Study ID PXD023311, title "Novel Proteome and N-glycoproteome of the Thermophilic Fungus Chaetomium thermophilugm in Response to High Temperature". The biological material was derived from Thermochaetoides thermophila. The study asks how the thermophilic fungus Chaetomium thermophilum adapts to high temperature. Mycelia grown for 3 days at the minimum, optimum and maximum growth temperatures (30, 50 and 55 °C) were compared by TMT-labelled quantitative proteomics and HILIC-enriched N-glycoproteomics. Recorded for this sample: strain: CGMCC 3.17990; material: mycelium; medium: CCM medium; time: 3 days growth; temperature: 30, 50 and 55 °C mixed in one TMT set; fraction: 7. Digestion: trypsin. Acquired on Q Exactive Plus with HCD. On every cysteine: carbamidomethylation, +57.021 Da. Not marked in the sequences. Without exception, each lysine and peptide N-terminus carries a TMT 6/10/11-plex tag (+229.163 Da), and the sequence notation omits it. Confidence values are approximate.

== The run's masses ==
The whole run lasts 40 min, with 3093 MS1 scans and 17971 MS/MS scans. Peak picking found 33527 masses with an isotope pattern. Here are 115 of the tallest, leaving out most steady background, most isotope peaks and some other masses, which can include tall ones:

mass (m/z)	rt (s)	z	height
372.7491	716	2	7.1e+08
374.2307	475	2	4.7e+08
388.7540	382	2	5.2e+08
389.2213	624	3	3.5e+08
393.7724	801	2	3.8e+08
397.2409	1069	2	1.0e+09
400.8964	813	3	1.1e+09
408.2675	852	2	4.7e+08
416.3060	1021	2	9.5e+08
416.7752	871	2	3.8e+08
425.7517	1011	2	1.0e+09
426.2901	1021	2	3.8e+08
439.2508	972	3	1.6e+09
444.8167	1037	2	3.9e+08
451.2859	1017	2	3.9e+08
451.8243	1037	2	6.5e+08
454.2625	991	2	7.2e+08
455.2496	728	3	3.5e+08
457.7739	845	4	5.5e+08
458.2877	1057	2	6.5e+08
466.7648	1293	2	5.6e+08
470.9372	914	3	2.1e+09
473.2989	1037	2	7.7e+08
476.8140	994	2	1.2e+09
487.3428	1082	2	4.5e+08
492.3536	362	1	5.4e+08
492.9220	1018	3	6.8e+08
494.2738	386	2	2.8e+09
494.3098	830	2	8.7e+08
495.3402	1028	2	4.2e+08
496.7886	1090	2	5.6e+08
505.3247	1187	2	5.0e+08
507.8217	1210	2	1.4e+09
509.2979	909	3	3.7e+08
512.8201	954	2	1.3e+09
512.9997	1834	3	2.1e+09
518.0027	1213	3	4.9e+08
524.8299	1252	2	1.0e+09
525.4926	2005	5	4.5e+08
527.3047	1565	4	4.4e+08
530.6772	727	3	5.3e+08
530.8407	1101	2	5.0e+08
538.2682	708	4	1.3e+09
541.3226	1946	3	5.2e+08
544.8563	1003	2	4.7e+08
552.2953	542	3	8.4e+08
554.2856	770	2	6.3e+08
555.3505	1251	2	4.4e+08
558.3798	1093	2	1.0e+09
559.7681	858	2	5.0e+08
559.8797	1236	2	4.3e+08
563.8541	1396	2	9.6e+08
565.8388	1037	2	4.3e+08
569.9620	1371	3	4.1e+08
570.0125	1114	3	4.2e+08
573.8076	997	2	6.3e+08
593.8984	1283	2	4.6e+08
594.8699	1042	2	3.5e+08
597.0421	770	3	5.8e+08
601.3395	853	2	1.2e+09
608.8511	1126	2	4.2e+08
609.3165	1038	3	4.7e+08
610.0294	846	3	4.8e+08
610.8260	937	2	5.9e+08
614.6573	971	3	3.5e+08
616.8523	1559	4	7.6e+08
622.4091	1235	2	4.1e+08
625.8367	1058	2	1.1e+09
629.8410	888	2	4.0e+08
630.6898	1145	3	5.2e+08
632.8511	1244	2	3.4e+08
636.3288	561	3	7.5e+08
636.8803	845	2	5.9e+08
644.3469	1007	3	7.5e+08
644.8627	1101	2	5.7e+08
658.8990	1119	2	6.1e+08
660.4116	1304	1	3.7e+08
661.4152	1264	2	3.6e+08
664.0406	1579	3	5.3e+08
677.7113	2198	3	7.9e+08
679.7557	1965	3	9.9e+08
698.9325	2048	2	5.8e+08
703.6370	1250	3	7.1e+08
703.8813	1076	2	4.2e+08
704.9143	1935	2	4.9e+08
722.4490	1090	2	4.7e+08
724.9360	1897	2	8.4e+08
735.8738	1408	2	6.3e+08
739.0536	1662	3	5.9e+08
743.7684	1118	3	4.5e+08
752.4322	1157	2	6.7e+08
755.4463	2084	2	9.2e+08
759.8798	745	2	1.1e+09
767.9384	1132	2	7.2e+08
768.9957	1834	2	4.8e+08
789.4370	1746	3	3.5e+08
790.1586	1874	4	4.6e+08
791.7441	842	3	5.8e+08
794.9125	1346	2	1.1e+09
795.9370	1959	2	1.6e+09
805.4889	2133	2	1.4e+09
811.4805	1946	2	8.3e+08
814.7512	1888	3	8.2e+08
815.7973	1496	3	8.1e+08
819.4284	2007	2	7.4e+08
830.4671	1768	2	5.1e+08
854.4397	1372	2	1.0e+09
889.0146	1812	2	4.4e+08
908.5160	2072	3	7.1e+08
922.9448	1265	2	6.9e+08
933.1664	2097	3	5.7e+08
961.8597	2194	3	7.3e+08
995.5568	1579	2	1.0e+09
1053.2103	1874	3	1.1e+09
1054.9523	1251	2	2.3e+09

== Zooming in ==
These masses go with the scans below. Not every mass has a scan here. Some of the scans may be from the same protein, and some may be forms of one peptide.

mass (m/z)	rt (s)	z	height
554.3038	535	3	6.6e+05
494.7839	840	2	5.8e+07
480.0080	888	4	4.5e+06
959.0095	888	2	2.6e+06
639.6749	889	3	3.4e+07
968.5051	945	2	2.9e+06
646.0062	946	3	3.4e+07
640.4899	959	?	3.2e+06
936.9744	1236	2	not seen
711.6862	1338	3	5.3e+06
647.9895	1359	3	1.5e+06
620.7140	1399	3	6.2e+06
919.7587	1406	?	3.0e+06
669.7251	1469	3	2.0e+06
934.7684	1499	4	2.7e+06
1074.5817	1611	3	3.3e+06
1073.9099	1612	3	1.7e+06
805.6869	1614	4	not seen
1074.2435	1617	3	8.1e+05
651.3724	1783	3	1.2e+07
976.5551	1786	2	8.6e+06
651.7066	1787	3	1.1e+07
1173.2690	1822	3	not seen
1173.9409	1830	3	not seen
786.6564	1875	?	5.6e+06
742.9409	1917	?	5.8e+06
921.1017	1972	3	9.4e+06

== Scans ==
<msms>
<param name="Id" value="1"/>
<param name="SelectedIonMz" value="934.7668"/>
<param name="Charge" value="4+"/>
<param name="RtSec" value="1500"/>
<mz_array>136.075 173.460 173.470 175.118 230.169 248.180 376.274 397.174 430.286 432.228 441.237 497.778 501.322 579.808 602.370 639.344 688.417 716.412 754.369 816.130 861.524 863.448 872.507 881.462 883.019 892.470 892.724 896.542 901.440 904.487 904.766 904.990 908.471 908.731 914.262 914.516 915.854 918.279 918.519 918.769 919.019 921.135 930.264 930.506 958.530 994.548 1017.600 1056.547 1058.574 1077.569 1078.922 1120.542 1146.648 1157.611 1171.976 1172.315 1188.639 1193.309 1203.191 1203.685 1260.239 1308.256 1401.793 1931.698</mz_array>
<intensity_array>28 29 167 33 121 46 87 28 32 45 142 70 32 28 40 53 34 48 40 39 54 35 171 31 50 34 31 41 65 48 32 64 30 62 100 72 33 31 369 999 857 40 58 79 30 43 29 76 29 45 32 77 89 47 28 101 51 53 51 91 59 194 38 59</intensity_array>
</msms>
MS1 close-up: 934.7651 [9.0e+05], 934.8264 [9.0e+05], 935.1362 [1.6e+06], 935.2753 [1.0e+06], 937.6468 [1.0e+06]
Top candidate: SLATNM[Oxidation]AGEPLIEEEIKKGGEEETVK via the M+1 peak
Estimated probability: 0.90
Protein: Altered inheritance of mitochondria protein 21 (CTHT_0042770, G0SAM1, Chaetomium thermophilum)
Assignments:
y1 +K	376.274
y8	1077.569
y10 2+ +KK	896.542
y12 2+ +EI	1017.600
y14 2+ +EE	1146.648
y15 2+ +I	1203.191
y17 2+ +PL	1308.256
y17 3+	872.507
y23 3+	1078.922
b2 +SL	430.286
b3 +A	501.322
b4 +T	602.370
b5 +N	716.412
b6 +M[Oxidation]	863.448
b9 +AGE	1120.542
b9-CH4SO	1056.547
a5	688.417
p-CH4SO 4+	918.519
p-NH3 4+	930.264
tag ion	230.169
p-CH4SO 4+ M+1	918.769
p-CH4SO 4+ M+2	919.019
y15 2+ M+1	1203.685

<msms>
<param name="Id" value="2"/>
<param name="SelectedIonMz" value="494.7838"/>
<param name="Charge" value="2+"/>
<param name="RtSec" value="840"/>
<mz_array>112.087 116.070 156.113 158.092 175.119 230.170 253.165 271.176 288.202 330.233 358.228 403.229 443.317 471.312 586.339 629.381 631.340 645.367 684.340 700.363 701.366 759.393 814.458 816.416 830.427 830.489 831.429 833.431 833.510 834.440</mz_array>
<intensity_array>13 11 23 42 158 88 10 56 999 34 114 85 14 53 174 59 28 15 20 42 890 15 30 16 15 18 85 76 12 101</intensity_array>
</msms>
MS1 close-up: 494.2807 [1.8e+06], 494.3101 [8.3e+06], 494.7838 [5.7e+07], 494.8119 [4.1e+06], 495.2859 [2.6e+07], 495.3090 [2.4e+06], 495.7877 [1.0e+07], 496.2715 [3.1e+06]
Top candidate: GALDDLR
Estimated probability: 0.99
Protein: Anaphase-promoting complex subunit 2 (CTHT_0003290, G0RZK6, Chaetomium thermophilum)
Assignments:
y1 +R	175.119
y2 +L	288.202
y3 +D	403.229
y5 +LD	631.340
b2 +GA	358.228
b3 +L	471.312
b4 +D	586.339
b5 +D	701.366
y1-NH3	158.092
y2-NH3	271.176
a2	330.233
a3	443.317
R-NH3 immonium	112.087
tag ion	230.170

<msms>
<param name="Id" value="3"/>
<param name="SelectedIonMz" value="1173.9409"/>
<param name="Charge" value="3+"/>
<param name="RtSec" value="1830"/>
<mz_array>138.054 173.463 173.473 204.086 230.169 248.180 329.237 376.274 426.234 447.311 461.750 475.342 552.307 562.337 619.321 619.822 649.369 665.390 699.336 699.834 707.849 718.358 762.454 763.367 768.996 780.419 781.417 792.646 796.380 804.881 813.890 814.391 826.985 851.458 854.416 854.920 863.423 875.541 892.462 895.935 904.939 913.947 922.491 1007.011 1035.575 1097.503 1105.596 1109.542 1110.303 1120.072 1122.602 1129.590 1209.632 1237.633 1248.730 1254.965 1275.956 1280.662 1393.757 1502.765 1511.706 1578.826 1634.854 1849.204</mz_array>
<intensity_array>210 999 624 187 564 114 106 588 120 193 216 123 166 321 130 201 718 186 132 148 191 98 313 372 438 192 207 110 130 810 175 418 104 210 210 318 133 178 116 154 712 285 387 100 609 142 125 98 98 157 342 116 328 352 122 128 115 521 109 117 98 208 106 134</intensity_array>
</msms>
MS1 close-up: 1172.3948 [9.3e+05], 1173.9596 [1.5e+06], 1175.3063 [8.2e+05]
Top candidate: GQHIDAALSDCQTVTLANIASSCLISGEK via the M+2 peak
Estimated probability: 0.98
Protein: PHD-type domain-containing protein (CTHT_0034950, G0S6H6, Chaetomium thermophilum)
Assignments:
y1 +K	376.274
y3 +GE	562.337
y4 +S	649.369
y5 +I	762.454
y6 +L	875.541
y9 +SSC	1209.632
y10 +A	1280.662
y11 +I	1393.757
y13 +AN	1578.826
b3 +GQH	552.307
b4 +I	665.390
b5 +D	780.419
b6 +A	851.458
b6 2+	426.234
b7 +A	922.491
b7 2+	461.750
b8 +L	1035.575
b9 +S	1122.602
b10 +D	1237.633
b10 2+	619.321
b11 2+ +C	699.336
b12 2+ +Q	763.367
b13 2+ +T	813.890
b14 2+ +V	863.423
b15 2+ +T	913.947
b13-H2O 2+	804.881
b14-H2O 2+	854.416
b15-H2O 2+	904.939
tag ion	230.169
b10 2+ M+1	619.822
b11 2+ M+1	699.834
b5 M+1	781.417
b13 2+ M+1	814.391
b14-H2O 2+ M+1	854.920

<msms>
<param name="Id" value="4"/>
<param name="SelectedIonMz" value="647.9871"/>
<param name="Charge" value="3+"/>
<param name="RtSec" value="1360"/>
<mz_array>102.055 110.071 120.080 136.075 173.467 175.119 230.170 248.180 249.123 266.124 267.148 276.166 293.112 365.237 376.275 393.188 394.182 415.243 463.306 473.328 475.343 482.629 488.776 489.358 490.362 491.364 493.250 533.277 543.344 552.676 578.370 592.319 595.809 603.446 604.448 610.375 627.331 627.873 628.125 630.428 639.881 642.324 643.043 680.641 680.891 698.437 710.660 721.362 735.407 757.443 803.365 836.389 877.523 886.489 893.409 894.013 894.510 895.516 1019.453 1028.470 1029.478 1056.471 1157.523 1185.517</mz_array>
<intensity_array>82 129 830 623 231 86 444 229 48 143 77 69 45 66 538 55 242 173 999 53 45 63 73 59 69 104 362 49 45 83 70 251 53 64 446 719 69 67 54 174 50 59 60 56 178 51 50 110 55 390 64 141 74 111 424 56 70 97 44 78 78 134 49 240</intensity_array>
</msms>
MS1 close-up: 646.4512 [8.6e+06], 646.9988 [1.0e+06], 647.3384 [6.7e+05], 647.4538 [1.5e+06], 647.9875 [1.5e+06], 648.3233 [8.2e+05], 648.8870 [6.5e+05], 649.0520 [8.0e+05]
Top candidate: not identified

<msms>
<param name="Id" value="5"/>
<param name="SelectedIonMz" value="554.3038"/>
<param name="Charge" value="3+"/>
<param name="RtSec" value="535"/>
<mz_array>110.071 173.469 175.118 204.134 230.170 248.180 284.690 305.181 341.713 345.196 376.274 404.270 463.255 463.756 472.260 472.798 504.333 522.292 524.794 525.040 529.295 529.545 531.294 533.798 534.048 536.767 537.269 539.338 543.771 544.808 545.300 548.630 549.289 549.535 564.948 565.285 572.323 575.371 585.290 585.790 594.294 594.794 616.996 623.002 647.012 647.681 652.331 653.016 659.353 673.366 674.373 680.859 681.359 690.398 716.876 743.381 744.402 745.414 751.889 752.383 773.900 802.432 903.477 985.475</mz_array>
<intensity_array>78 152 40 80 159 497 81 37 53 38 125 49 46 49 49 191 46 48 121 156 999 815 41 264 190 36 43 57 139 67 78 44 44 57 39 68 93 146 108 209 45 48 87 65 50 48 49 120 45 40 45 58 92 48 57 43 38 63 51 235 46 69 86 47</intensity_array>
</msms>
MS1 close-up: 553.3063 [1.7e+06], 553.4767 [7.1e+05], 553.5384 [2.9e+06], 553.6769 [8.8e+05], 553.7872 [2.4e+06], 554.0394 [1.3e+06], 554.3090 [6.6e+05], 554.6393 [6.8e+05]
Top candidate: GIGDRNEDAQK
Estimated probability: 0.80
Protein: Clr5 domain-containing protein (CTHT_0000340, G0RXT7, Chaetomium thermophilum), if the peptide is right
Assignments:
y1 +K	376.274
y2 +Q	504.333
y3 +A	575.371
y4 +D	690.398
y7 2+ +RNE	545.300
b4	572.323
b8 2+	543.771
y4-NH3	673.366
y8-NH3 2+	594.294
p-NH3 3+	548.630
tag ion	230.170
y8-NH3 2+ M+1	594.794

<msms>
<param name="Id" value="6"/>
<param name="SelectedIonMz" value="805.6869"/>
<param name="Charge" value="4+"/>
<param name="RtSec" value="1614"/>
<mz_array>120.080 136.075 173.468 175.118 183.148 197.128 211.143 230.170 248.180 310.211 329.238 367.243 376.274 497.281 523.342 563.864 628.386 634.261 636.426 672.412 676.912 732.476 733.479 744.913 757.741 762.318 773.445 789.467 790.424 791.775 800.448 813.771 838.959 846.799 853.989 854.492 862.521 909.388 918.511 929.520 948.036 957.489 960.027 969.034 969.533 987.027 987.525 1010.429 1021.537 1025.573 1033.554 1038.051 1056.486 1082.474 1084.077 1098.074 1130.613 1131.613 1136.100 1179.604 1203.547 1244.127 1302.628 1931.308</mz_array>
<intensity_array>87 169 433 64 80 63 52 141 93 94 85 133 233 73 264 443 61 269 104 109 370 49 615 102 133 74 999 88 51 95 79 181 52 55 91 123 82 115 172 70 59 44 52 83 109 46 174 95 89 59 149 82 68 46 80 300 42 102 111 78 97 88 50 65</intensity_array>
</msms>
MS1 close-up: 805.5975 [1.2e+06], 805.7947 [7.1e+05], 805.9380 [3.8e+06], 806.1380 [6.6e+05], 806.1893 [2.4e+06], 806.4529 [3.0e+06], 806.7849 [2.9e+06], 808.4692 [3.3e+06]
Top candidate: VTLEPKPEPQEETEEYEPLFK
Estimated probability: 0.99
Protein: Altered inheritance of mitochondria protein 21 (CTHT_0042770, G0SAM1, Chaetomium thermophilum)
Assignments:
y1 +K	376.274
y2 +F	523.342
y3 +L	636.426
y4 +P	733.479
y4 2+	367.243
y5 +E	862.521
b1 +V	329.238
b4 +TLE	672.412
b6 2+ +PK	563.864
b8 2+ +PE	676.912
b10 2+ +PQ	789.467
b11 2+ +E	853.989
b12 2+ +E	918.511
b13 2+ +T	969.034
b14 2+ +E	1033.554
b15 2+ +E	1098.074
b16 2+ +Y	1179.604
b17 2+ +E	1244.127
b13-H2O 2+	960.027
int. PL-CO	183.148
int. PL	211.143
F immonium	120.080
Y immonium	136.075
tag ion	230.170
b11 2+ M+1	854.492
b13 2+ M+1	969.533

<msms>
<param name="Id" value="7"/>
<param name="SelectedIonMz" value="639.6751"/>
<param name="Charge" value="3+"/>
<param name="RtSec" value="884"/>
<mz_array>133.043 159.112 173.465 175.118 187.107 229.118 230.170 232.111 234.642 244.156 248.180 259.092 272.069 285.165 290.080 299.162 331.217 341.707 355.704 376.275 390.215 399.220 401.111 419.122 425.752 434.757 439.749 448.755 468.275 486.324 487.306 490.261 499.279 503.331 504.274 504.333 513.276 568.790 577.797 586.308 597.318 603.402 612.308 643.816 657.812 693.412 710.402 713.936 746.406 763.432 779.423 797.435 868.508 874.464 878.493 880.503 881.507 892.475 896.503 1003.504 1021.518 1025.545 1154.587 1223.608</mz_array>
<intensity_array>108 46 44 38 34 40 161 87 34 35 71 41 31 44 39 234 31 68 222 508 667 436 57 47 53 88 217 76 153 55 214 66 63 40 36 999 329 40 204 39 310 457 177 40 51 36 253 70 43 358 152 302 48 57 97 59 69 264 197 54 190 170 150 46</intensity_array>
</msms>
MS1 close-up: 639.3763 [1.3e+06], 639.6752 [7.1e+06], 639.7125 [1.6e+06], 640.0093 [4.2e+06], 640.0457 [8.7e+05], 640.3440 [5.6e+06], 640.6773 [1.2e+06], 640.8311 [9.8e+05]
Top candidate: THELSVEECVQK
Estimated probability: 0.99
Protein: Adenylyl-sulfate kinase (CTHT_0059340, G0SEQ6, Chaetomium thermophilum)
Assignments:
y1 +K	376.275
y2 +Q	504.333
y3 +V	603.402
y4 +C	763.432
y5 +E	892.475
y6 +E	1021.518
b1 +T	331.217
b2 +H	468.275
b2 2+	234.642
b3 +E	597.318
b3 2+	299.162
b4 +L	710.402
b4 2+	355.704
b5 +S	797.435
b5 2+	399.220
b6 +V	896.503
b6 2+	448.755
b7 +E	1025.545
b7 2+	513.276
b8 +E	1154.587
b8 2+	577.797
b9 2+ +C	657.812
y2-H2O	486.324
y2-NH3	487.306
y2-NH3 2+	244.156
y4-NH3	746.406
y5-H2O	874.464
y6-H2O	1003.504
b5-H2O	779.423
b5-H2O 2+	390.215
b6-H2O	878.493
b6-H2O 2+	439.749
b7-H2O 2+	504.274
b8-H2O 2+	568.790
a6	868.508
int. SV-CO	159.112
int. SV	187.107
int. VE	229.118
int. EE	259.092
int. EC-H2O	272.069
int. EC	290.080
int. EEC-H2O	401.111
int. EEC	419.122
C(cam) immonium	133.043
tag ion	230.170

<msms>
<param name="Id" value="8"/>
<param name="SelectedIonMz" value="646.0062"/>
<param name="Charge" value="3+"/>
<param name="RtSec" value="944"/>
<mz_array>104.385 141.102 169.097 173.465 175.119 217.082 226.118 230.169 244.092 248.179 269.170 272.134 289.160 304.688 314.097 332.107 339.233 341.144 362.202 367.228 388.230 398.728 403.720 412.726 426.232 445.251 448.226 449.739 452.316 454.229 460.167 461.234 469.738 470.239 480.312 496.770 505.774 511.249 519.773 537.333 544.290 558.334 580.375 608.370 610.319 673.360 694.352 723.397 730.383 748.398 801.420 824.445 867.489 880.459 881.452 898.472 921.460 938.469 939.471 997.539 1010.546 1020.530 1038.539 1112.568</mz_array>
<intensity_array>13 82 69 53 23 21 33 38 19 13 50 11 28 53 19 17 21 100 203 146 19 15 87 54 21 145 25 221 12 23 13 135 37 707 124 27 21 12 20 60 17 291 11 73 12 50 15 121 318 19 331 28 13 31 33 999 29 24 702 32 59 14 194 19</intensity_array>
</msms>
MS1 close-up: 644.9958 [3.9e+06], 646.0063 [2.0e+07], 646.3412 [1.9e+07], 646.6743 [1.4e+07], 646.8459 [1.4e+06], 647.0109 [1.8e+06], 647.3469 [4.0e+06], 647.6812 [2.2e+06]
Top candidate: HIGADTDVPAGDIGVGGR
Estimated probability: 0.99
Protein: Glutamate dehydrogenase (CTHT_0027970, G0S7F6, Chaetomium thermophilum)
Assignments:
y1 +R	175.119
y3 +GG	289.160
y4 +V	388.230
y5 +G	445.251
y6 +I	558.334
y7 +D	673.360
y8 +G	730.383
y9 +A	801.420
y10 +P	898.472
y10 2+	449.739
y11 +V	997.539
y12 +D	1112.568
b1 +H	367.228
b2 +I	480.312
b3 +G	537.333
b3 2+	269.170
b4 +A	608.370
b4 2+	304.688
b5 +D	723.397
b5 2+	362.202
b6 +T	824.445
b6 2+	412.726
b7 +D	939.471
b7 2+	470.239
b8 +V	1038.539
b8 2+	519.773
b17 2+	881.452
y3-NH3	272.134
y10-H2O	880.459
b6-H2O 2+	403.720
b7-H2O	921.460
b7-H2O 2+	461.234
b8-H2O	1020.530
a1	339.233
a2	452.316
a4	580.375
a8	1010.546
int. PA-CO	141.102
int. PA	169.097
int. DT	217.082
int. PAG	226.118
int. GAD	244.092
int. DTD-H2O	314.097
int. DTD	332.107
int. PAGD	341.144
int. PAGDI	454.229
int. PAGDIG	511.249
tag ion	230.169

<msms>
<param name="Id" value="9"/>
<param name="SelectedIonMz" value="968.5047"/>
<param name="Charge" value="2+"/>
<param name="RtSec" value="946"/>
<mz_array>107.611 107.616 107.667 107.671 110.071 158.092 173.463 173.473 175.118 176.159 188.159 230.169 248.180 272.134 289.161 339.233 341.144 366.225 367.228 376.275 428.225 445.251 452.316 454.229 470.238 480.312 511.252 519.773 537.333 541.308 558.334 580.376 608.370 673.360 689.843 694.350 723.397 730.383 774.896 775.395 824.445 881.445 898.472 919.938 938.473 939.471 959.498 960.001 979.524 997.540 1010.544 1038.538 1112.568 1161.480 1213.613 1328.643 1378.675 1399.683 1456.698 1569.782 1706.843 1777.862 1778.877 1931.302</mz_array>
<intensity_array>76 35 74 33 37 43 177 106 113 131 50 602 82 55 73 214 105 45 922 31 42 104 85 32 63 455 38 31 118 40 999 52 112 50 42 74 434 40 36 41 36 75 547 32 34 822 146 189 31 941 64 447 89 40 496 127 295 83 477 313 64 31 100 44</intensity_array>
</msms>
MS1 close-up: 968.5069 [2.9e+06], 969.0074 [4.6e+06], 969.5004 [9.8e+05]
Same neutral mass as scan 8, in a different charge state and at about the same time. Shared peaks include that scan's y3, y5, y6, y7, y8, y10, y11 and y12.
Top candidate: HIGADTDVPAGDIGVGGR
Estimated probability: 0.99
Protein: Glutamate dehydrogenase (CTHT_0027970, G0S7F6, Chaetomium thermophilum)
Assignments:
y1 +R	175.118
y3 +GG	289.161
y5 +GV	445.251
y6 +I	558.334
y7 +D	673.360
y8 +G	730.383
y10 +PA	898.472
y11 +V	997.540
y12 +D	1112.568
y13 +T	1213.613
y14 +D	1328.643
y15 +A	1399.683
y16 +G	1456.698
y17 +I	1569.782
b1 +H	367.228
b2 +I	480.312
b3 +G	537.333
b4 +A	608.370
b5 +D	723.397
b6 +T	824.445
b7 +D	939.471
b8 +V	1038.538
b12	1378.675
b12 2+	689.843
b14 2+ +IG	774.896
b17 2+ +VGG	881.445
y1-NH3	158.092
y3-NH3	272.134
y5-NH3	428.225
y6-NH3	541.308
y11-H2O	979.524
a1	339.233
a2	452.316
a4	580.376
a8	1010.544
p-H2O 2+	959.498
p-NH3 2+	960.001
int. PAGD	341.144
int. PAGDI	454.229
int. PAGDIG	511.252
H immonium	110.071
tag ion	230.169
b14 2+ M+1	775.395

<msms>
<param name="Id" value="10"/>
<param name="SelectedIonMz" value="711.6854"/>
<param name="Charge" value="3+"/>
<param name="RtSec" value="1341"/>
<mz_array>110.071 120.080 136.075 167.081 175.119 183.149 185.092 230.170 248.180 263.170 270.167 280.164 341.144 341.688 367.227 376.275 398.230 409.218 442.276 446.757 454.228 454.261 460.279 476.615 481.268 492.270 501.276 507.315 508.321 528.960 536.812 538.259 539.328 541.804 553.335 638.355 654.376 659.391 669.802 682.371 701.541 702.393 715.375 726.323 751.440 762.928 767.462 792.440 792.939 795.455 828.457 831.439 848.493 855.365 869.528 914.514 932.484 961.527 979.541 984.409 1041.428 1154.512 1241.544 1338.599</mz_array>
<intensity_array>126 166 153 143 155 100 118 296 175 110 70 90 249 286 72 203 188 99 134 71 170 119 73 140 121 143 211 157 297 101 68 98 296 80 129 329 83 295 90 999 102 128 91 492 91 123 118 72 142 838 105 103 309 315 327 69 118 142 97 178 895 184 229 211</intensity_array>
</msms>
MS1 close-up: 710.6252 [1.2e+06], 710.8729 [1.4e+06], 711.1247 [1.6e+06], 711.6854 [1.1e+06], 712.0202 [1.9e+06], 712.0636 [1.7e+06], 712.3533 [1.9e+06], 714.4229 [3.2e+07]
Top candidate: HSVELPSLGEEGMEYAR
Estimated probability: 0.99
Protein: Altered inheritance of mitochondria protein 21 (CTHT_0042770, G0SAM1, Chaetomium thermophilum)
Assignments:
y1 +R	175.119
y3 +YA	409.218
y4 +E	538.259
y6 +GM	726.323
y7 +E	855.365
y8 +E	984.409
y9 +G	1041.428
y10 +L	1154.512
y11 +S	1241.544
y12 +P	1338.599
y12 2+	669.802
b1 +H	367.227
b2 +S	454.261
b4 +VE	682.371
b4 2+	341.688
b5 +L	795.455
b5 2+	398.230
b6 2+ +P	446.757
b7 +S	979.541
b7-H2O	961.527
b7-H2O 2+	481.268
a4	654.376
a5	767.462
int. PS-H2O	167.081
int. PS	185.092
H immonium	110.071
Y immonium	136.075
tag ion	230.170

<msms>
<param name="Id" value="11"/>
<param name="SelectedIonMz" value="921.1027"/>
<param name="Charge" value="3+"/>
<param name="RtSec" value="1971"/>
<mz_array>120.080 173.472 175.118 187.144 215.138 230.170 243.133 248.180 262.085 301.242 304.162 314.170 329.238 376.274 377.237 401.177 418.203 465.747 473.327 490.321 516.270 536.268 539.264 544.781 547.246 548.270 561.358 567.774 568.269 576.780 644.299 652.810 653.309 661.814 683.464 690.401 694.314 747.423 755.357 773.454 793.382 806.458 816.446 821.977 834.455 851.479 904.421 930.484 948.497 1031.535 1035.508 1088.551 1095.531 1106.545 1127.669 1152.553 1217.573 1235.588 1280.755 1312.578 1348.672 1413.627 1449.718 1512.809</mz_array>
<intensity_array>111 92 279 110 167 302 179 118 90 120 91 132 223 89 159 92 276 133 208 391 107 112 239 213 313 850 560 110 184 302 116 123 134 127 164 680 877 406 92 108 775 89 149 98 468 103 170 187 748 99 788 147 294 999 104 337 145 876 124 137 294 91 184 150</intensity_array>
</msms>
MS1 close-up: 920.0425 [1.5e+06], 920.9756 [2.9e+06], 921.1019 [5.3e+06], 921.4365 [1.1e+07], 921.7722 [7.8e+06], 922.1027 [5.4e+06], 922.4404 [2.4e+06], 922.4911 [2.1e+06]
Top candidate: FIAEGSNM[Oxidation]GCTLEAIEVFENER
Estimated probability: 0.99
Protein: Glutamate dehydrogenase (CTHT_0027970, G0S7F6, Chaetomium thermophilum)
Assignments:
y1 +R	175.118
y2 +E	304.162
y3 +N	418.203
y4 +E	547.246
y5 +F	694.314
y6 +V	793.382
y8 +IE	1035.508
y9 +A	1106.545
y10 +E	1235.588
y11 +L	1348.672
y12 +T	1449.718
b1 +F	377.237
b2 +I	490.321
b3 +A	561.358
b4 +E	690.401
b5 +G	747.423
b6 +S	834.455
b7 +N	948.497
b8 +M[Oxidation]	1095.531
b9 +G	1152.553
b10 +C	1312.578
b11 +T	1413.627
y3-NH3	401.177
y7-H2O	904.421
y10-H2O	1217.573
b6-H2O	816.446
b7-H2O	930.484
b8-CH4SO	1031.535
b9-CH4SO	1088.551
a6	806.458
int. TL-CO	187.144
int. TL	215.138
int. LE	243.133
int. NM[Oxidation]	262.085
int. IAE	314.170
F immonium	120.080
tag ion	230.170

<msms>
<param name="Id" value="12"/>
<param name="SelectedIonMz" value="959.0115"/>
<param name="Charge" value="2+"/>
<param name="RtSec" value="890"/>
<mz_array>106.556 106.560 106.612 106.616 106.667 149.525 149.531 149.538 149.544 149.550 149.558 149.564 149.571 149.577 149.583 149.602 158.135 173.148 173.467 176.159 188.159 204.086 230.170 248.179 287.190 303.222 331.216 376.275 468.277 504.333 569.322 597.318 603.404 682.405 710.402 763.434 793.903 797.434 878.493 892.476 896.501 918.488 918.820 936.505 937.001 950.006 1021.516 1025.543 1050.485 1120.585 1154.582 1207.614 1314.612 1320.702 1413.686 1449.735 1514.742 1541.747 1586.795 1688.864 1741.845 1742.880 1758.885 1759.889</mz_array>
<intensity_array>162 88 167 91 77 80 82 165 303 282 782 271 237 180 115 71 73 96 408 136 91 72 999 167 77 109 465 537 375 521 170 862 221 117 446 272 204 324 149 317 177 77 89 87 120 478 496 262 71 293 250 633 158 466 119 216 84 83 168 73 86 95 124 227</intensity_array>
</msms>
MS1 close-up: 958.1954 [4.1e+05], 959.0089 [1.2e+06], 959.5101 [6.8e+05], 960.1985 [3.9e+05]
Same neutral mass as scan 7, at another charge and at about the same time. Recurring here: that scan's b7, b8, y1, y2, y3, y4, y5 and y6.
Top candidate: THELSVEECVQK
Estimated probability: 0.99
Protein: Adenylyl-sulfate kinase (CTHT_0059340, G0SEQ6, Chaetomium thermophilum)
Assignments:
y1 +K	376.275
y2 +Q	504.333
y3 +V	603.404
y4 +C	763.434
y5 +E	892.476
y6 +E	1021.516
y7 +V	1120.585
y8 +S	1207.614
y9 +L	1320.702
y10 +E	1449.735
y11 +H	1586.795
y11 2+	793.903
b1 +T	331.216
b2 +H	468.277
b3 +E	597.318
b4 +L	710.402
b5 +S	797.434
b6 +V	896.501
b7 +E	1025.543
b8 +E	1154.582
b9 +C	1314.612
b10 +V	1413.686
b11 +Q	1541.747
b6-H2O	878.493
a1	303.222
a3	569.322
a4	682.405
p-H2O 2+	950.006
tag ion	230.170

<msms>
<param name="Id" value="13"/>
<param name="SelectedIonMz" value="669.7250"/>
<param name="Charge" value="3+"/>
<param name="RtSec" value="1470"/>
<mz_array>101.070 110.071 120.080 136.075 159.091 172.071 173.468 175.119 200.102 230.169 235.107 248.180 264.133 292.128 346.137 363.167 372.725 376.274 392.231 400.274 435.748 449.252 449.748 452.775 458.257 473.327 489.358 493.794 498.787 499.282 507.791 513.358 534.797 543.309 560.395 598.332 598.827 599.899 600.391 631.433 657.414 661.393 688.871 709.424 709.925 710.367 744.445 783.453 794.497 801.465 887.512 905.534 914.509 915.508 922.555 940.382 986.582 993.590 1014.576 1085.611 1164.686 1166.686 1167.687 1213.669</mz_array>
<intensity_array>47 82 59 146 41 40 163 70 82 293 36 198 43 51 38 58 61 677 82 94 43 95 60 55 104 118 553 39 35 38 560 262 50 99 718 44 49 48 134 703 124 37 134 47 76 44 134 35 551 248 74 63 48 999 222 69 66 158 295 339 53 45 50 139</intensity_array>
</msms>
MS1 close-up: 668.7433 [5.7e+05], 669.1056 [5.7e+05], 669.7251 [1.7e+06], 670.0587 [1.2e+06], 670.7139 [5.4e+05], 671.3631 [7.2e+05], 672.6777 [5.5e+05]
Top candidate: VAISGSGNVAQYAALK
Estimated probability: 0.99
Protein: Glutamate dehydrogenase (CTHT_0027970, G0S7F6, Chaetomium thermophilum)
Assignments:
y1 +K	376.274
y2 +L	489.358
y3 +A	560.395
y4 +A	631.433
y5 +Y	794.497
y6 +Q	922.555
y7 +A	993.590
b2 +VA	400.274
b3 +I	513.358
b4 +S	600.391
b5 +G	657.414
b6 +S	744.445
b7 +G	801.465
b8 +N	915.508
b9 +V	1014.576
b10 +A	1085.611
b11 +Q	1213.669
y6-NH3	905.534
b7-H2O	783.453
a8	887.512
a9	986.582
int. GN	172.071
int. AQ	200.102
int. YA	235.107
int. QY-CO	264.133
int. QY	292.128
int. AQY	363.167
Q immonium	101.070
Y immonium	136.075
tag ion	230.169

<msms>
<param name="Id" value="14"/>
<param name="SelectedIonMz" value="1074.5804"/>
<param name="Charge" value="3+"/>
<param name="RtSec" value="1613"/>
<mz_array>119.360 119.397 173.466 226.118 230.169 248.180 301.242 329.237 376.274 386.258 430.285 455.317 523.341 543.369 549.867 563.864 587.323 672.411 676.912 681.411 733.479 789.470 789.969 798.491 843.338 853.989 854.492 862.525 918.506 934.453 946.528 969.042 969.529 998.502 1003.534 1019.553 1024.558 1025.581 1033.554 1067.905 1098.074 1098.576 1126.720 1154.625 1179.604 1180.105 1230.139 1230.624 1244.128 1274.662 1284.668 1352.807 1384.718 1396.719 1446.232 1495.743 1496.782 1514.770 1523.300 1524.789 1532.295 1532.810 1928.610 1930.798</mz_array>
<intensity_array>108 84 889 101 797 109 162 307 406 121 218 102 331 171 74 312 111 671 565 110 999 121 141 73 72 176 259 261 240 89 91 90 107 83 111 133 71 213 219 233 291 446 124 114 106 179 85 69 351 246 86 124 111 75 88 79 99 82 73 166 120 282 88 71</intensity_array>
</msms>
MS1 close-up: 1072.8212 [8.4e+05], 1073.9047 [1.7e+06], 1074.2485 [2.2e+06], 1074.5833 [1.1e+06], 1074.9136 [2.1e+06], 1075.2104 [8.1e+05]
Top candidate: VTLEPKPEPQEETEEYEPLFK via the M+2 peak
Estimated probability: 0.99
Protein: Altered inheritance of mitochondria protein 21 (CTHT_0042770, G0SAM1, Chaetomium thermophilum)
Assignments:
y1 +K	376.274
y2 +F	523.341
y4 +PL	733.479
y5 +E	862.525
y6 +Y	1025.581
y7 +E	1154.625
y9 +TE	1384.718
y13 2+	934.453
y17 2+	1274.662
b1 +V	329.237
b2 +T	430.285
b3 +L	543.369
b4 +E	672.411
b6 +PK	1126.720
b6 2+	563.864
b8 +PE	1352.807
b8 2+	676.912
b10 2+ +PQ	789.470
b11 2+ +E	853.989
b12 2+ +E	918.506
b14 2+ +TE	1033.554
b15 2+ +E	1098.074
b16 2+ +Y	1179.604
b17 2+ +E	1244.128
y10-H2O	1495.743
b14-H2O 2+	1024.558
a1	301.242
p-H2O 3+	1067.905
int. PQ	226.118
int. PK	455.317
int. EPKP	681.411
tag ion	230.169
b10 2+ M+1	789.969
b11 2+ M+1	854.492
b15 2+ M+1	1098.576
b16 2+ M+1	1180.105

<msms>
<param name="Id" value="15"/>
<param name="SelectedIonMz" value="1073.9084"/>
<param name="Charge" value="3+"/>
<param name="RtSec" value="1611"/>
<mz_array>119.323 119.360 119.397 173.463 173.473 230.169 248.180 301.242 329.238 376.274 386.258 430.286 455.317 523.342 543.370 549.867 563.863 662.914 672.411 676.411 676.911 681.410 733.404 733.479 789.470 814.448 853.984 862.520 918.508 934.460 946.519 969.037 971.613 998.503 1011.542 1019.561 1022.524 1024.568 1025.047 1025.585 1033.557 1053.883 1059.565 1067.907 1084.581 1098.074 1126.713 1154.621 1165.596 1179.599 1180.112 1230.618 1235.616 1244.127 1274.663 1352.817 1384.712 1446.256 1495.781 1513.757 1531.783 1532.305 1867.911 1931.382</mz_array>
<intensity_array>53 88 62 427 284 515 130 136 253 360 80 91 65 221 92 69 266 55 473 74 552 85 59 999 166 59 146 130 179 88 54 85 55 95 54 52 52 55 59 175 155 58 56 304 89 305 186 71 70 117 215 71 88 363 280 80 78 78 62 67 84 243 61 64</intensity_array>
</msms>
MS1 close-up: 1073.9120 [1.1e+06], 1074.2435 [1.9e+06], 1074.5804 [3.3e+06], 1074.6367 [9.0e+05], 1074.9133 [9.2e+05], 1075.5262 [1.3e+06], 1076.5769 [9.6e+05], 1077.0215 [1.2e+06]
The same neutral mass as scan 6, in a different charge state and at about the same time. Recurring here: scan 6's b14 2+, b15 2+, b16 2+, b17 2+, y1, y2, y4 and y5.
Top candidate: VTLEPKPEPQEETEEYEPLFK
Estimated probability: 0.99
Protein: Altered inheritance of mitochondria protein 21 (CTHT_0042770, G0SAM1, Chaetomium thermophilum)
Assignments:
y1 +K	376.274
y2 +F	523.342
y4 +PL	733.479
y5 +E	862.520
y6 +Y	1025.585
y7 +E	1154.621
y9 +TE	1384.712
y10 +E	1513.757
y13 +PQE	1867.911
y13 2+	934.460
y17 2+	1274.663
y20 2+ +TLE	1446.256
b1 +V	329.238
b2 +T	430.286
b3 +L	543.370
b4 +E	672.411
b6 +PK	1126.713
b6 2+	563.863
b8 +PE	1352.817
b8 2+	676.911
b10 2+ +PQ	789.470
b11 2+ +E	853.984
b12 2+ +E	918.508
b13 2+ +T	969.037
b14 2+ +E	1033.557
b15 2+ +E	1098.074
b16 2+ +Y	1179.599
b17 2+ +E	1244.127
b14-NH3 2+	1025.047
b17-NH3 2+	1235.616
a1	301.242
p-H2O 3+	1067.907
int. PK	455.317
int. EPKP	681.410
tag ion	230.169

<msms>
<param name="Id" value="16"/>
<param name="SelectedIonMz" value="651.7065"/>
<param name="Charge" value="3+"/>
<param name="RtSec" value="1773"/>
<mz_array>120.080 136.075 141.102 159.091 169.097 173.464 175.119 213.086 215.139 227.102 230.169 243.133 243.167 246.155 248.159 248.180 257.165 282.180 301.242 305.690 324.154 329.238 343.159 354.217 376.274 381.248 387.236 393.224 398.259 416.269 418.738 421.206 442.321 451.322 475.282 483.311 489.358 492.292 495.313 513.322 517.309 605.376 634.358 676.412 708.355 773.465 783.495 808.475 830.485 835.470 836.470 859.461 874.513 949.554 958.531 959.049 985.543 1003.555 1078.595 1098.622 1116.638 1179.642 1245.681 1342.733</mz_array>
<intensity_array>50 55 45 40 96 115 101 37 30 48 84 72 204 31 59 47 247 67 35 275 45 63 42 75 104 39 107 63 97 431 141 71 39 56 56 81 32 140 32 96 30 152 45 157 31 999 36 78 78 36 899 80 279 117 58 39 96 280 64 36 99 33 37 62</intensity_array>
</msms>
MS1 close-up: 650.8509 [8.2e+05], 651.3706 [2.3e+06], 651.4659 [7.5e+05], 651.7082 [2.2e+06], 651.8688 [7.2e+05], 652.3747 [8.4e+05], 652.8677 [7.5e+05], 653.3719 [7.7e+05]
Top candidate: VSPPPEIETPAIVFAR via the M+1 peak
Estimated probability: 0.99
Protein: Altered inheritance of mitochondria protein 21 (CTHT_0042770, G0SAM1, Chaetomium thermophilum)
Assignments:
y1 +R	175.119
y2 +A	246.155
y3 +F	393.224
y4 +V	492.292
y5 +I	605.376
y6 +A	676.412
y7 +P	773.465
y7 2+	387.236
y8 +T	874.513
y9 +E	1003.555
y10 +I	1116.638
y11 +E	1245.681
y12 +P	1342.733
b1 +V	329.238
b2 +S	416.269
b3 +P	513.322
b6 +PPE	836.470
b7 +I	949.554
b8 +E	1078.595
b9 +T	1179.642
y9-H2O	985.543
y10-H2O	1098.622
b2-H2O	398.259
b3-H2O	495.313
a1	301.242
a6	808.475
int. PA-CO	141.102
int. PA	169.097
int. EI-CO	215.139
int. PE	227.102
int. EI	243.133
int. PAI	282.180
int. PPE	324.154
int. PAIV	381.248
int. PPPE	421.206
F immonium	120.080
tag ion	230.169

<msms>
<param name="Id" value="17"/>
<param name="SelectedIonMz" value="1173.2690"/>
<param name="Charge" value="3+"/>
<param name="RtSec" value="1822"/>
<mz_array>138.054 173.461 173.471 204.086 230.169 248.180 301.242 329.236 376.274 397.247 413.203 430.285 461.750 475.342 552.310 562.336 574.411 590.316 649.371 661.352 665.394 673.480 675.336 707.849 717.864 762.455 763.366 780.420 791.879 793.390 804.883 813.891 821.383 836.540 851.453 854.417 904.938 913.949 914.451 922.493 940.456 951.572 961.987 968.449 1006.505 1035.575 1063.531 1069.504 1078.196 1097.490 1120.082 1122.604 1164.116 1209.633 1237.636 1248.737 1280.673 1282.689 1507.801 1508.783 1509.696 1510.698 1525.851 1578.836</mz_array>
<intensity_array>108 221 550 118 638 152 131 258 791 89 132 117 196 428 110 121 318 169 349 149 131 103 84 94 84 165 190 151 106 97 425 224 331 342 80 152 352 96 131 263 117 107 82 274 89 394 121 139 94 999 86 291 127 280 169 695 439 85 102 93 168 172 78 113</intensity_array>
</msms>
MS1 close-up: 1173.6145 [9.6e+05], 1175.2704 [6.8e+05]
Top candidate: GQHIDAALSDCQTVTLANIASSCLISGEK
Estimated probability: 0.99
Protein: PHD-type domain-containing protein (CTHT_0034950, G0S6H6, Chaetomium thermophilum)
Assignments:
y1 +K	376.274
y3 +GE	562.336
y4 +S	649.371
y5 +I	762.455
y9	1209.633
y10 +A	1280.673
y12 +NI	1507.801
y13 +A	1578.836
b3 +GQH	552.310
b4 +I	665.394
b5 +D	780.420
b6 +A	851.453
b7 +A	922.493
b7 2+	461.750
b8 +L	1035.575
b9 +S	1122.604
b10 +D	1237.636
b12 2+ +CQ	763.366
b13 2+ +T	813.891
b15 2+ +VT	913.949
b13-H2O 2+	804.883
b14-H2O 2+	854.417
b15-H2O 2+	904.938
tag ion	230.169
b15 2+ M+1	914.451

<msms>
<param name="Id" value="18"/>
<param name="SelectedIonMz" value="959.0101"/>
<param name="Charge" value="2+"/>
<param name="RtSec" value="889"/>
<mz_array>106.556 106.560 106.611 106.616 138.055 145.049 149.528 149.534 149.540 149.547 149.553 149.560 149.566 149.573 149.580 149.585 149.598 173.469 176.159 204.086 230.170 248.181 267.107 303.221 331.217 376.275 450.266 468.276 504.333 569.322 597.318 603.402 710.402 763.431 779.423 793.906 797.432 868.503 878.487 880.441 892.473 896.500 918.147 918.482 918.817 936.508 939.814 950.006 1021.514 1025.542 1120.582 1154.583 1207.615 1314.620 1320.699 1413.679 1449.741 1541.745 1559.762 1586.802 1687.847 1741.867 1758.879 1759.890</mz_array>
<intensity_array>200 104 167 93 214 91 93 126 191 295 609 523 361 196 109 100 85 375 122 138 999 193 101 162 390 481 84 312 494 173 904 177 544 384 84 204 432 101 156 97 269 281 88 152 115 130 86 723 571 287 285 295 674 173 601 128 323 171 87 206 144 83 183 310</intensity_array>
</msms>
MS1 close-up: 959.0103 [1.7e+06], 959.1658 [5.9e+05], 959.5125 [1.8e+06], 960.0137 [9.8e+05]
The same neutral mass as scan 7, in a different charge state and at about the same time. Recurring here: scan 7's b7, b8, y1, y2, y3, y4, y5 and y6.
Top candidate: THELSVEECVQK
Estimated probability: 0.99
Protein: Adenylyl-sulfate kinase (CTHT_0059340, G0SEQ6, Chaetomium thermophilum)
Assignments:
y1 +K	376.275
y2 +Q	504.333
y3 +V	603.402
y4 +C	763.431
y5 +E	892.473
y6 +E	1021.514
y7 +V	1120.582
y8 +S	1207.615
y9 +L	1320.699
y10 +E	1449.741
y11 +H	1586.802
y11 2+	793.906
b1 +T	331.217
b2 +H	468.276
b3 +E	597.318
b4 +L	710.402
b5 +S	797.432
b6 +V	896.500
b7 +E	1025.542
b8 +E	1154.583
b9 +C	1314.620
b10 +V	1413.679
b11 +Q	1541.745
b2-H2O	450.266
b5-H2O	779.423
b6-H2O	878.487
a1	303.221
a3	569.322
a6	868.503
p-H2O 2+	950.006
int. HE	267.107
tag ion	230.170

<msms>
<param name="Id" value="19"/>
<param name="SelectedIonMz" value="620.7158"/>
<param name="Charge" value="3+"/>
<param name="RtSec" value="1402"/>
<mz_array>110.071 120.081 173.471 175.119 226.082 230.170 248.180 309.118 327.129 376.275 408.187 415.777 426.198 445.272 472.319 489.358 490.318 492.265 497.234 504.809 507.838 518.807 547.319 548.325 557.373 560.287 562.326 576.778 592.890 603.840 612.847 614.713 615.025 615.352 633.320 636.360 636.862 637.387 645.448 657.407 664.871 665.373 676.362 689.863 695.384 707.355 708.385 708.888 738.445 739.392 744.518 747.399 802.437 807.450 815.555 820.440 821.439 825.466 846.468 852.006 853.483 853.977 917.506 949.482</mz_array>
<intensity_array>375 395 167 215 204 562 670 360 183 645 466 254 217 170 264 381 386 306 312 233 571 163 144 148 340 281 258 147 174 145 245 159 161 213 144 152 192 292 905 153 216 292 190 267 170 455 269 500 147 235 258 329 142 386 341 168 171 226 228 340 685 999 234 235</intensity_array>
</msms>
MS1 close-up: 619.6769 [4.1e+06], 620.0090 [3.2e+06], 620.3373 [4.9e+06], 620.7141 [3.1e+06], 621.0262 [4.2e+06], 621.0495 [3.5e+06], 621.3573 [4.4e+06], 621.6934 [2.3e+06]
Top candidate: KAATLAVAETALSR
Estimated probability: 0.99
Protein: Sidoreflexin (CTHT_0022300, G0S425, Chaetomium thermophilum)
Assignments:
y1 +R	175.119
y5	547.319
y6 +E	676.362
y7 +A	747.399
y8 +V	846.468
y9 +A	917.506
b4 2+	415.777
b5 2+ +L	472.319
b6 2+ +A	507.838
b7 2+ +V	557.373
b8 2+ +A	592.890
b9 2+ +E	657.407
p-H2O 3+	614.713
tag ion	230.170

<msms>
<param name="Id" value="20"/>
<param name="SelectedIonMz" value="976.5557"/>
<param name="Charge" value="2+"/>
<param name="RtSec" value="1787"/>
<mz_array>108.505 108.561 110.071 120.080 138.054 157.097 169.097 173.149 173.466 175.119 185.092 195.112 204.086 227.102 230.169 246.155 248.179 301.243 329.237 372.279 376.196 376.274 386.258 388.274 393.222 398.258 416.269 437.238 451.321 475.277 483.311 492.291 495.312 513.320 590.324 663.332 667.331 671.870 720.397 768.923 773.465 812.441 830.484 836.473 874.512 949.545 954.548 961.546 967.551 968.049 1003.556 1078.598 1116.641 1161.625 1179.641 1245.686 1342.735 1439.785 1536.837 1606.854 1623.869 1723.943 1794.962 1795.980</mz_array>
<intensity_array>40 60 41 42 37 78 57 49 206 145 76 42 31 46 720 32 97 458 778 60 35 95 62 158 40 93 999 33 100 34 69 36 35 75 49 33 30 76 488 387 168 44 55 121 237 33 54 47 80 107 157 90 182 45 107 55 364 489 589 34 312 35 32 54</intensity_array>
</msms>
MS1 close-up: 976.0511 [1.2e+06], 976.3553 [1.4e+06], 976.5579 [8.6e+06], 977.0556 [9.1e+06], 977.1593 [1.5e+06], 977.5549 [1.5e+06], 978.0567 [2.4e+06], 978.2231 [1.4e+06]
Top candidate: VSPPPEIETPAIVFAR
Estimated probability: 0.99
Protein: Altered inheritance of mitochondria protein 21 (CTHT_0042770, G0SAM1, Chaetomium thermophilum)
Assignments:
y1 +R	175.119
y2 +A	246.155
y3 +F	393.222
y4 +V	492.291
y7 +PAI	773.465
y8 +T	874.512
y9 +E	1003.556
y10 +I	1116.641
y11 +E	1245.686
y12 +P	1342.735
y12 2+	671.870
y13 +P	1439.785
y13 2+	720.397
y14 +P	1536.837
y14 2+	768.923
y15 +S	1623.869
y15 2+	812.441
b1 +V	329.237
b2 +S	416.269
b3 +P	513.320
b6 +PPE	836.473
b7 +I	949.545
b8 +E	1078.598
b9 +T	1179.641
y3-NH3	376.196
y15-NH3	1606.854
b2-H2O	398.258
b3-H2O	495.312
b9-H2O	1161.625
a1	301.243
a2	388.274
p-H2O 2+	967.551
p-NH3 2+	968.049
int. SP-CO	157.097
int. PA	169.097
int. SP	185.092
int. PP	195.112
int. PE	227.102
int. PPEI	437.238
int. PPPEIE	663.332
int. PPEIET	667.331
F immonium	120.080
tag ion	230.169

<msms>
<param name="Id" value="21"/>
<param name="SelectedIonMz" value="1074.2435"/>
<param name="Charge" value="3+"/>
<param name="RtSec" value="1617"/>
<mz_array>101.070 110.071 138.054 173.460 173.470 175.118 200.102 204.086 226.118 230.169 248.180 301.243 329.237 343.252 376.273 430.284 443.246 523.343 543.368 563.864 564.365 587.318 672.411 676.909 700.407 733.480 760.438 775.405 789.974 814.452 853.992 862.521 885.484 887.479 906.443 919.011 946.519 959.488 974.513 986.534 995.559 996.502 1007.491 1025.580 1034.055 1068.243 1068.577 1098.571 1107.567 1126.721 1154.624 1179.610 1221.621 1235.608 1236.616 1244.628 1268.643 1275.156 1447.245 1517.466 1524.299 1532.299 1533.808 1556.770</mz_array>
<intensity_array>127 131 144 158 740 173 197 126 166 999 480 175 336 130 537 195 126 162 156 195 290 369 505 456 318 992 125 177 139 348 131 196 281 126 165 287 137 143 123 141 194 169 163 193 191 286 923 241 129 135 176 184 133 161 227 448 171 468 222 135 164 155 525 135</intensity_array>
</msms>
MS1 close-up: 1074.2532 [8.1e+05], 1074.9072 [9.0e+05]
Compared with scan 6, this peptide measures about 0.99 Da heavier. Shared peaks include scan 6's b1, b4, b6 2+, b8 2+, y1, y2, y4 and y5. Moved by the same mass, divided by the ion's charge: scan 6's b10 2+ to 789.974, b12 2+ to 919.011, b14 2+ to 1034.055, b15 2+ to 1098.571, b17 2+ to 1244.628.
Top candidate: VTLEPKPEPQ[Deamidated]EETEEYEPLFK
Estimated probability: 0.70
Other candidates: VTLEPKPEPQEETEEYEPLFK via the M+1 peak (0.10)
The extra dalton could be deamidation or an isotope peak.
Protein: Altered inheritance of mitochondria protein 21 (CTHT_0042770, G0SAM1, Chaetomium thermophilum), if the peptide is right
Assignments (first sequence):
y1 +K	376.273
y2 +F	523.343
y4 +PL	733.480
y5 +E	862.521
y6 +Y	1025.580
y7 +E	1154.624
y17 2+	1275.156
b1 +V	329.237
b2 +T	430.284
b3 +L	543.368
b4 +E	672.411
b6 +PK	1126.721
b6 2+	563.864
b8 2+ +PE	676.909
b10 2+ +PQ[Deamidated]	789.974
b12 2+ +EE	919.011
b14 2+ +TE	1034.055
b15 2+ +E	1098.571
b17 2+ +YE	1244.628
b17-H2O 2+	1235.608
a1	301.243
p-H2O 3+	1068.243
p-NH3 3+	1068.577
tag ion	230.169

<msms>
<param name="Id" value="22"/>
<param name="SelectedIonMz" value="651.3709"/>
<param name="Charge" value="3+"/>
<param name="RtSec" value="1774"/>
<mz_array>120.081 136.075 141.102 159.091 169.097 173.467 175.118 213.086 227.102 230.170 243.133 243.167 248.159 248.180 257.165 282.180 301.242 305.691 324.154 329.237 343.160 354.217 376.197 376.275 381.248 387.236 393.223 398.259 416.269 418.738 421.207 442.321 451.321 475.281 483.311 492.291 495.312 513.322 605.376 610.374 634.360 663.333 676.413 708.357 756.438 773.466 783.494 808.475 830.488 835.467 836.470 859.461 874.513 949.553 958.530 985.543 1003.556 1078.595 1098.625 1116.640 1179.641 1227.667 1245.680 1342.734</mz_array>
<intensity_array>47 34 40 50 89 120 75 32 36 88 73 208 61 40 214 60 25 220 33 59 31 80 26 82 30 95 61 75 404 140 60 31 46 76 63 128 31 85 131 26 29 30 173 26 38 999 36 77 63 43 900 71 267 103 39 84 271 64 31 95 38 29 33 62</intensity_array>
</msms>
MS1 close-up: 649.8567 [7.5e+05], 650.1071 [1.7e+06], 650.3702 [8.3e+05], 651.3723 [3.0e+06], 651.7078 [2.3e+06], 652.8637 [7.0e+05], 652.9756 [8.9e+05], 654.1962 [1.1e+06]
The same neutral mass as scan 20, in a different charge state and at about the same time. Recurring here: scan 20's y3, y4, y7, y8, y9, y10, y11 and y12.
Top candidate: VSPPPEIETPAIVFAR
Estimated probability: 0.99
Protein: Altered inheritance of mitochondria protein 21 (CTHT_0042770, G0SAM1, Chaetomium thermophilum)
Assignments:
y1 +R	175.118
y3 +FA	393.223
y4 +V	492.291
y5 +I	605.376
y6 +A	676.413
y7 +P	773.466
y7 2+	387.236
y8 +T	874.513
y9 +E	1003.556
y10 +I	1116.640
y11 +E	1245.680
y12 +P	1342.734
b1 +V	329.237
b2 +S	416.269
b3 +P	513.322
b4 +P	610.374
b6 +PE	836.470
b7 +I	949.553
b8 +E	1078.595
b9 +T	1179.641
y3-NH3	376.197
y7-NH3	756.438
y9-H2O	985.543
y10-H2O	1098.625
y11-H2O	1227.667
b2-H2O	398.259
b3-H2O	495.312
a1	301.242
a6	808.475
int. PA-CO	141.102
int. PA	169.097
int. PE	227.102
int. EI	243.133
int. PAI	282.180
int. PPE	324.154
int. PAIV	381.248
int. PPPE	421.207
int. PPPEIE	663.333
F immonium	120.081
tag ion	230.170

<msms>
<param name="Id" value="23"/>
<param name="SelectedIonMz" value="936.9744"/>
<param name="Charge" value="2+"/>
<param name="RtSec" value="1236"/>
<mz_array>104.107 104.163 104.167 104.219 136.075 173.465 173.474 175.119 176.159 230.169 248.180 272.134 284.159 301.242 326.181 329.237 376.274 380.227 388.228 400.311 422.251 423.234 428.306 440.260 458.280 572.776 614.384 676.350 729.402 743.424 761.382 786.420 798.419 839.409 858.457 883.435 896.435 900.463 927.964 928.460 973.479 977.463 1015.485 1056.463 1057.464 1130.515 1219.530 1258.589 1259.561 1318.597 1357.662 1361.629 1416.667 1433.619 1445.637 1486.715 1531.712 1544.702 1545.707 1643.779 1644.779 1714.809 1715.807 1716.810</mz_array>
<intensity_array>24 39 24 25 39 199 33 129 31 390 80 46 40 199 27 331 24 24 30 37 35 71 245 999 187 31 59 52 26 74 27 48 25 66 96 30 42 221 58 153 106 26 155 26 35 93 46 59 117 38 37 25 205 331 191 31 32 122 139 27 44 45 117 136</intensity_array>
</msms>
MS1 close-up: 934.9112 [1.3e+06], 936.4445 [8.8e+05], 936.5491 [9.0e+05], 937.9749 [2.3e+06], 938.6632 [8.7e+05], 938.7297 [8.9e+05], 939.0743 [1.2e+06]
Top candidate: VVWEDDNGNVQVNR
Estimated probability: 0.99
Protein: Glutamate dehydrogenase (CTHT_0027970, G0S7F6, Chaetomium thermophilum)
Assignments:
y1 +R	175.119
y3 +VN	388.228
y6 +NVQ	729.402
y7 +G	786.420
y8 +N	900.463
y9 +D	1015.485
y10 +D	1130.515
y11 +E	1259.561
y12 +W	1445.637
y13 +V	1544.702
b1 +V	329.237
b2 +V	428.306
b3 +W	614.384
b4 +E	743.424
b5 +D	858.457
b6 +D	973.479
b9 +NGN	1258.589
b10 +V	1357.662
y2-NH3	272.134
y8-NH3	883.435
a1	301.242
a2	400.311
p-H2O 2+	927.964
p-NH3 2+	928.460
tag ion	230.169
y13 M+1	1545.707

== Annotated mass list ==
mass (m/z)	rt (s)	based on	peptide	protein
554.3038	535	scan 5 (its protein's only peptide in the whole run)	GIGDRNEDAQK (uncertain)	Clr5 domain-containing protein (G0RXT7), if the peptide is right (rests on one peptide)
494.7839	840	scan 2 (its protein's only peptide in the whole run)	GALDDLR	Anaphase-promoting complex subunit 2 (G0RZK6) (rests on one peptide)
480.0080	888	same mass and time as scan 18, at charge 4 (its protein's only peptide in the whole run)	THELSVEECVQK	Adenylyl-sulfate kinase (G0SEQ6) (rests on one peptide)
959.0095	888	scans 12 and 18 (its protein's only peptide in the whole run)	THELSVEECVQK	Adenylyl-sulfate kinase (G0SEQ6) (rests on one peptide)
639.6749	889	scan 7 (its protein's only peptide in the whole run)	THELSVEECVQK	Adenylyl-sulfate kinase (G0SEQ6) (rests on one peptide)
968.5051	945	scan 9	HIGADTDVPAGDIGVGGR	Glutamate dehydrogenase (G0S7F6)
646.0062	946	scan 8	HIGADTDVPAGDIGVGGR	Glutamate dehydrogenase (G0S7F6)
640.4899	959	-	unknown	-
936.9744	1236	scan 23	VVWEDDNGNVQVNR	Glutamate dehydrogenase (G0S7F6)
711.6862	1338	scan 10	HSVELPSLGEEGMEYAR	Altered inheritance of mitochondria protein 21 (G0SAM1)
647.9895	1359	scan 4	unknown	-
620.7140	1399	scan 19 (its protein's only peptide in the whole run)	KAATLAVAETALSR	Sidoreflexin (G0S425) (rests on one peptide)
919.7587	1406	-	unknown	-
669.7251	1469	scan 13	VAISGSGNVAQYAALK	Glutamate dehydrogenase (G0S7F6)
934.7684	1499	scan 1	SLATNM[Oxidation]AGEPLIEEEIKKGGEEETVK via the M+1 peak	Altered inheritance of mitochondria protein 21 (G0SAM1)
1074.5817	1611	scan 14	VTLEPKPEPQEETEEYEPLFK via the M+2 peak	Altered inheritance of mitochondria protein 21 (G0SAM1)
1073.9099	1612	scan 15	VTLEPKPEPQEETEEYEPLFK	Altered inheritance of mitochondria protein 21 (G0SAM1)
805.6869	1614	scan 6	VTLEPKPEPQEETEEYEPLFK	Altered inheritance of mitochondria protein 21 (G0SAM1)
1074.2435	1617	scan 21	VTLEPKPEPQ[Deamidated]EETEEYEPLFK (uncertain)	Altered inheritance of mitochondria protein 21 (G0SAM1), if the peptide is right
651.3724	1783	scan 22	VSPPPEIETPAIVFAR	Altered inheritance of mitochondria protein 21 (G0SAM1)
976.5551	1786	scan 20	VSPPPEIETPAIVFAR	Altered inheritance of mitochondria protein 21 (G0SAM1)
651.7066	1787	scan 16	VSPPPEIETPAIVFAR via the M+1 peak	Altered inheritance of mitochondria protein 21 (G0SAM1)
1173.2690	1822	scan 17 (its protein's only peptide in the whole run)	GQHIDAALSDCQTVTLANIASSCLISGEK	PHD-type domain-containing protein (G0S6H6) (rests on one peptide)
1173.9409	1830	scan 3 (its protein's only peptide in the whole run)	GQHIDAALSDCQTVTLANIASSCLISGEK via the M+2 peak	PHD-type domain-containing protein (G0S6H6) (rests on one peptide)
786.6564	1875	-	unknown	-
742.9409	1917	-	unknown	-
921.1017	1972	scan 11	FIAEGSNM[Oxidation]GCTLEAIEVFENER	Glutamate dehydrogenase (G0S7F6)

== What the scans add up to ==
- Scans 1, 6, 10, 14, 15, 16, 20 and 22: 4 peptides of Altered inheritance of mitochondria protein 21 (CTHT_0042770, G0SAM1, Chaetomium thermophilum). These scans cover residues 75-91, 414-434, 499-514 and 907-932 of its 936 residues. Scan 21 may belong here too.
- Scans 8, 9, 11, 13 and 23: 4 peptides of Glutamate dehydrogenase (CTHT_0027970, G0S7F6, Chaetomium thermophilum). These scans cover residues 51-64, 143-160, 222-237 and 332-353 of its 451 residues.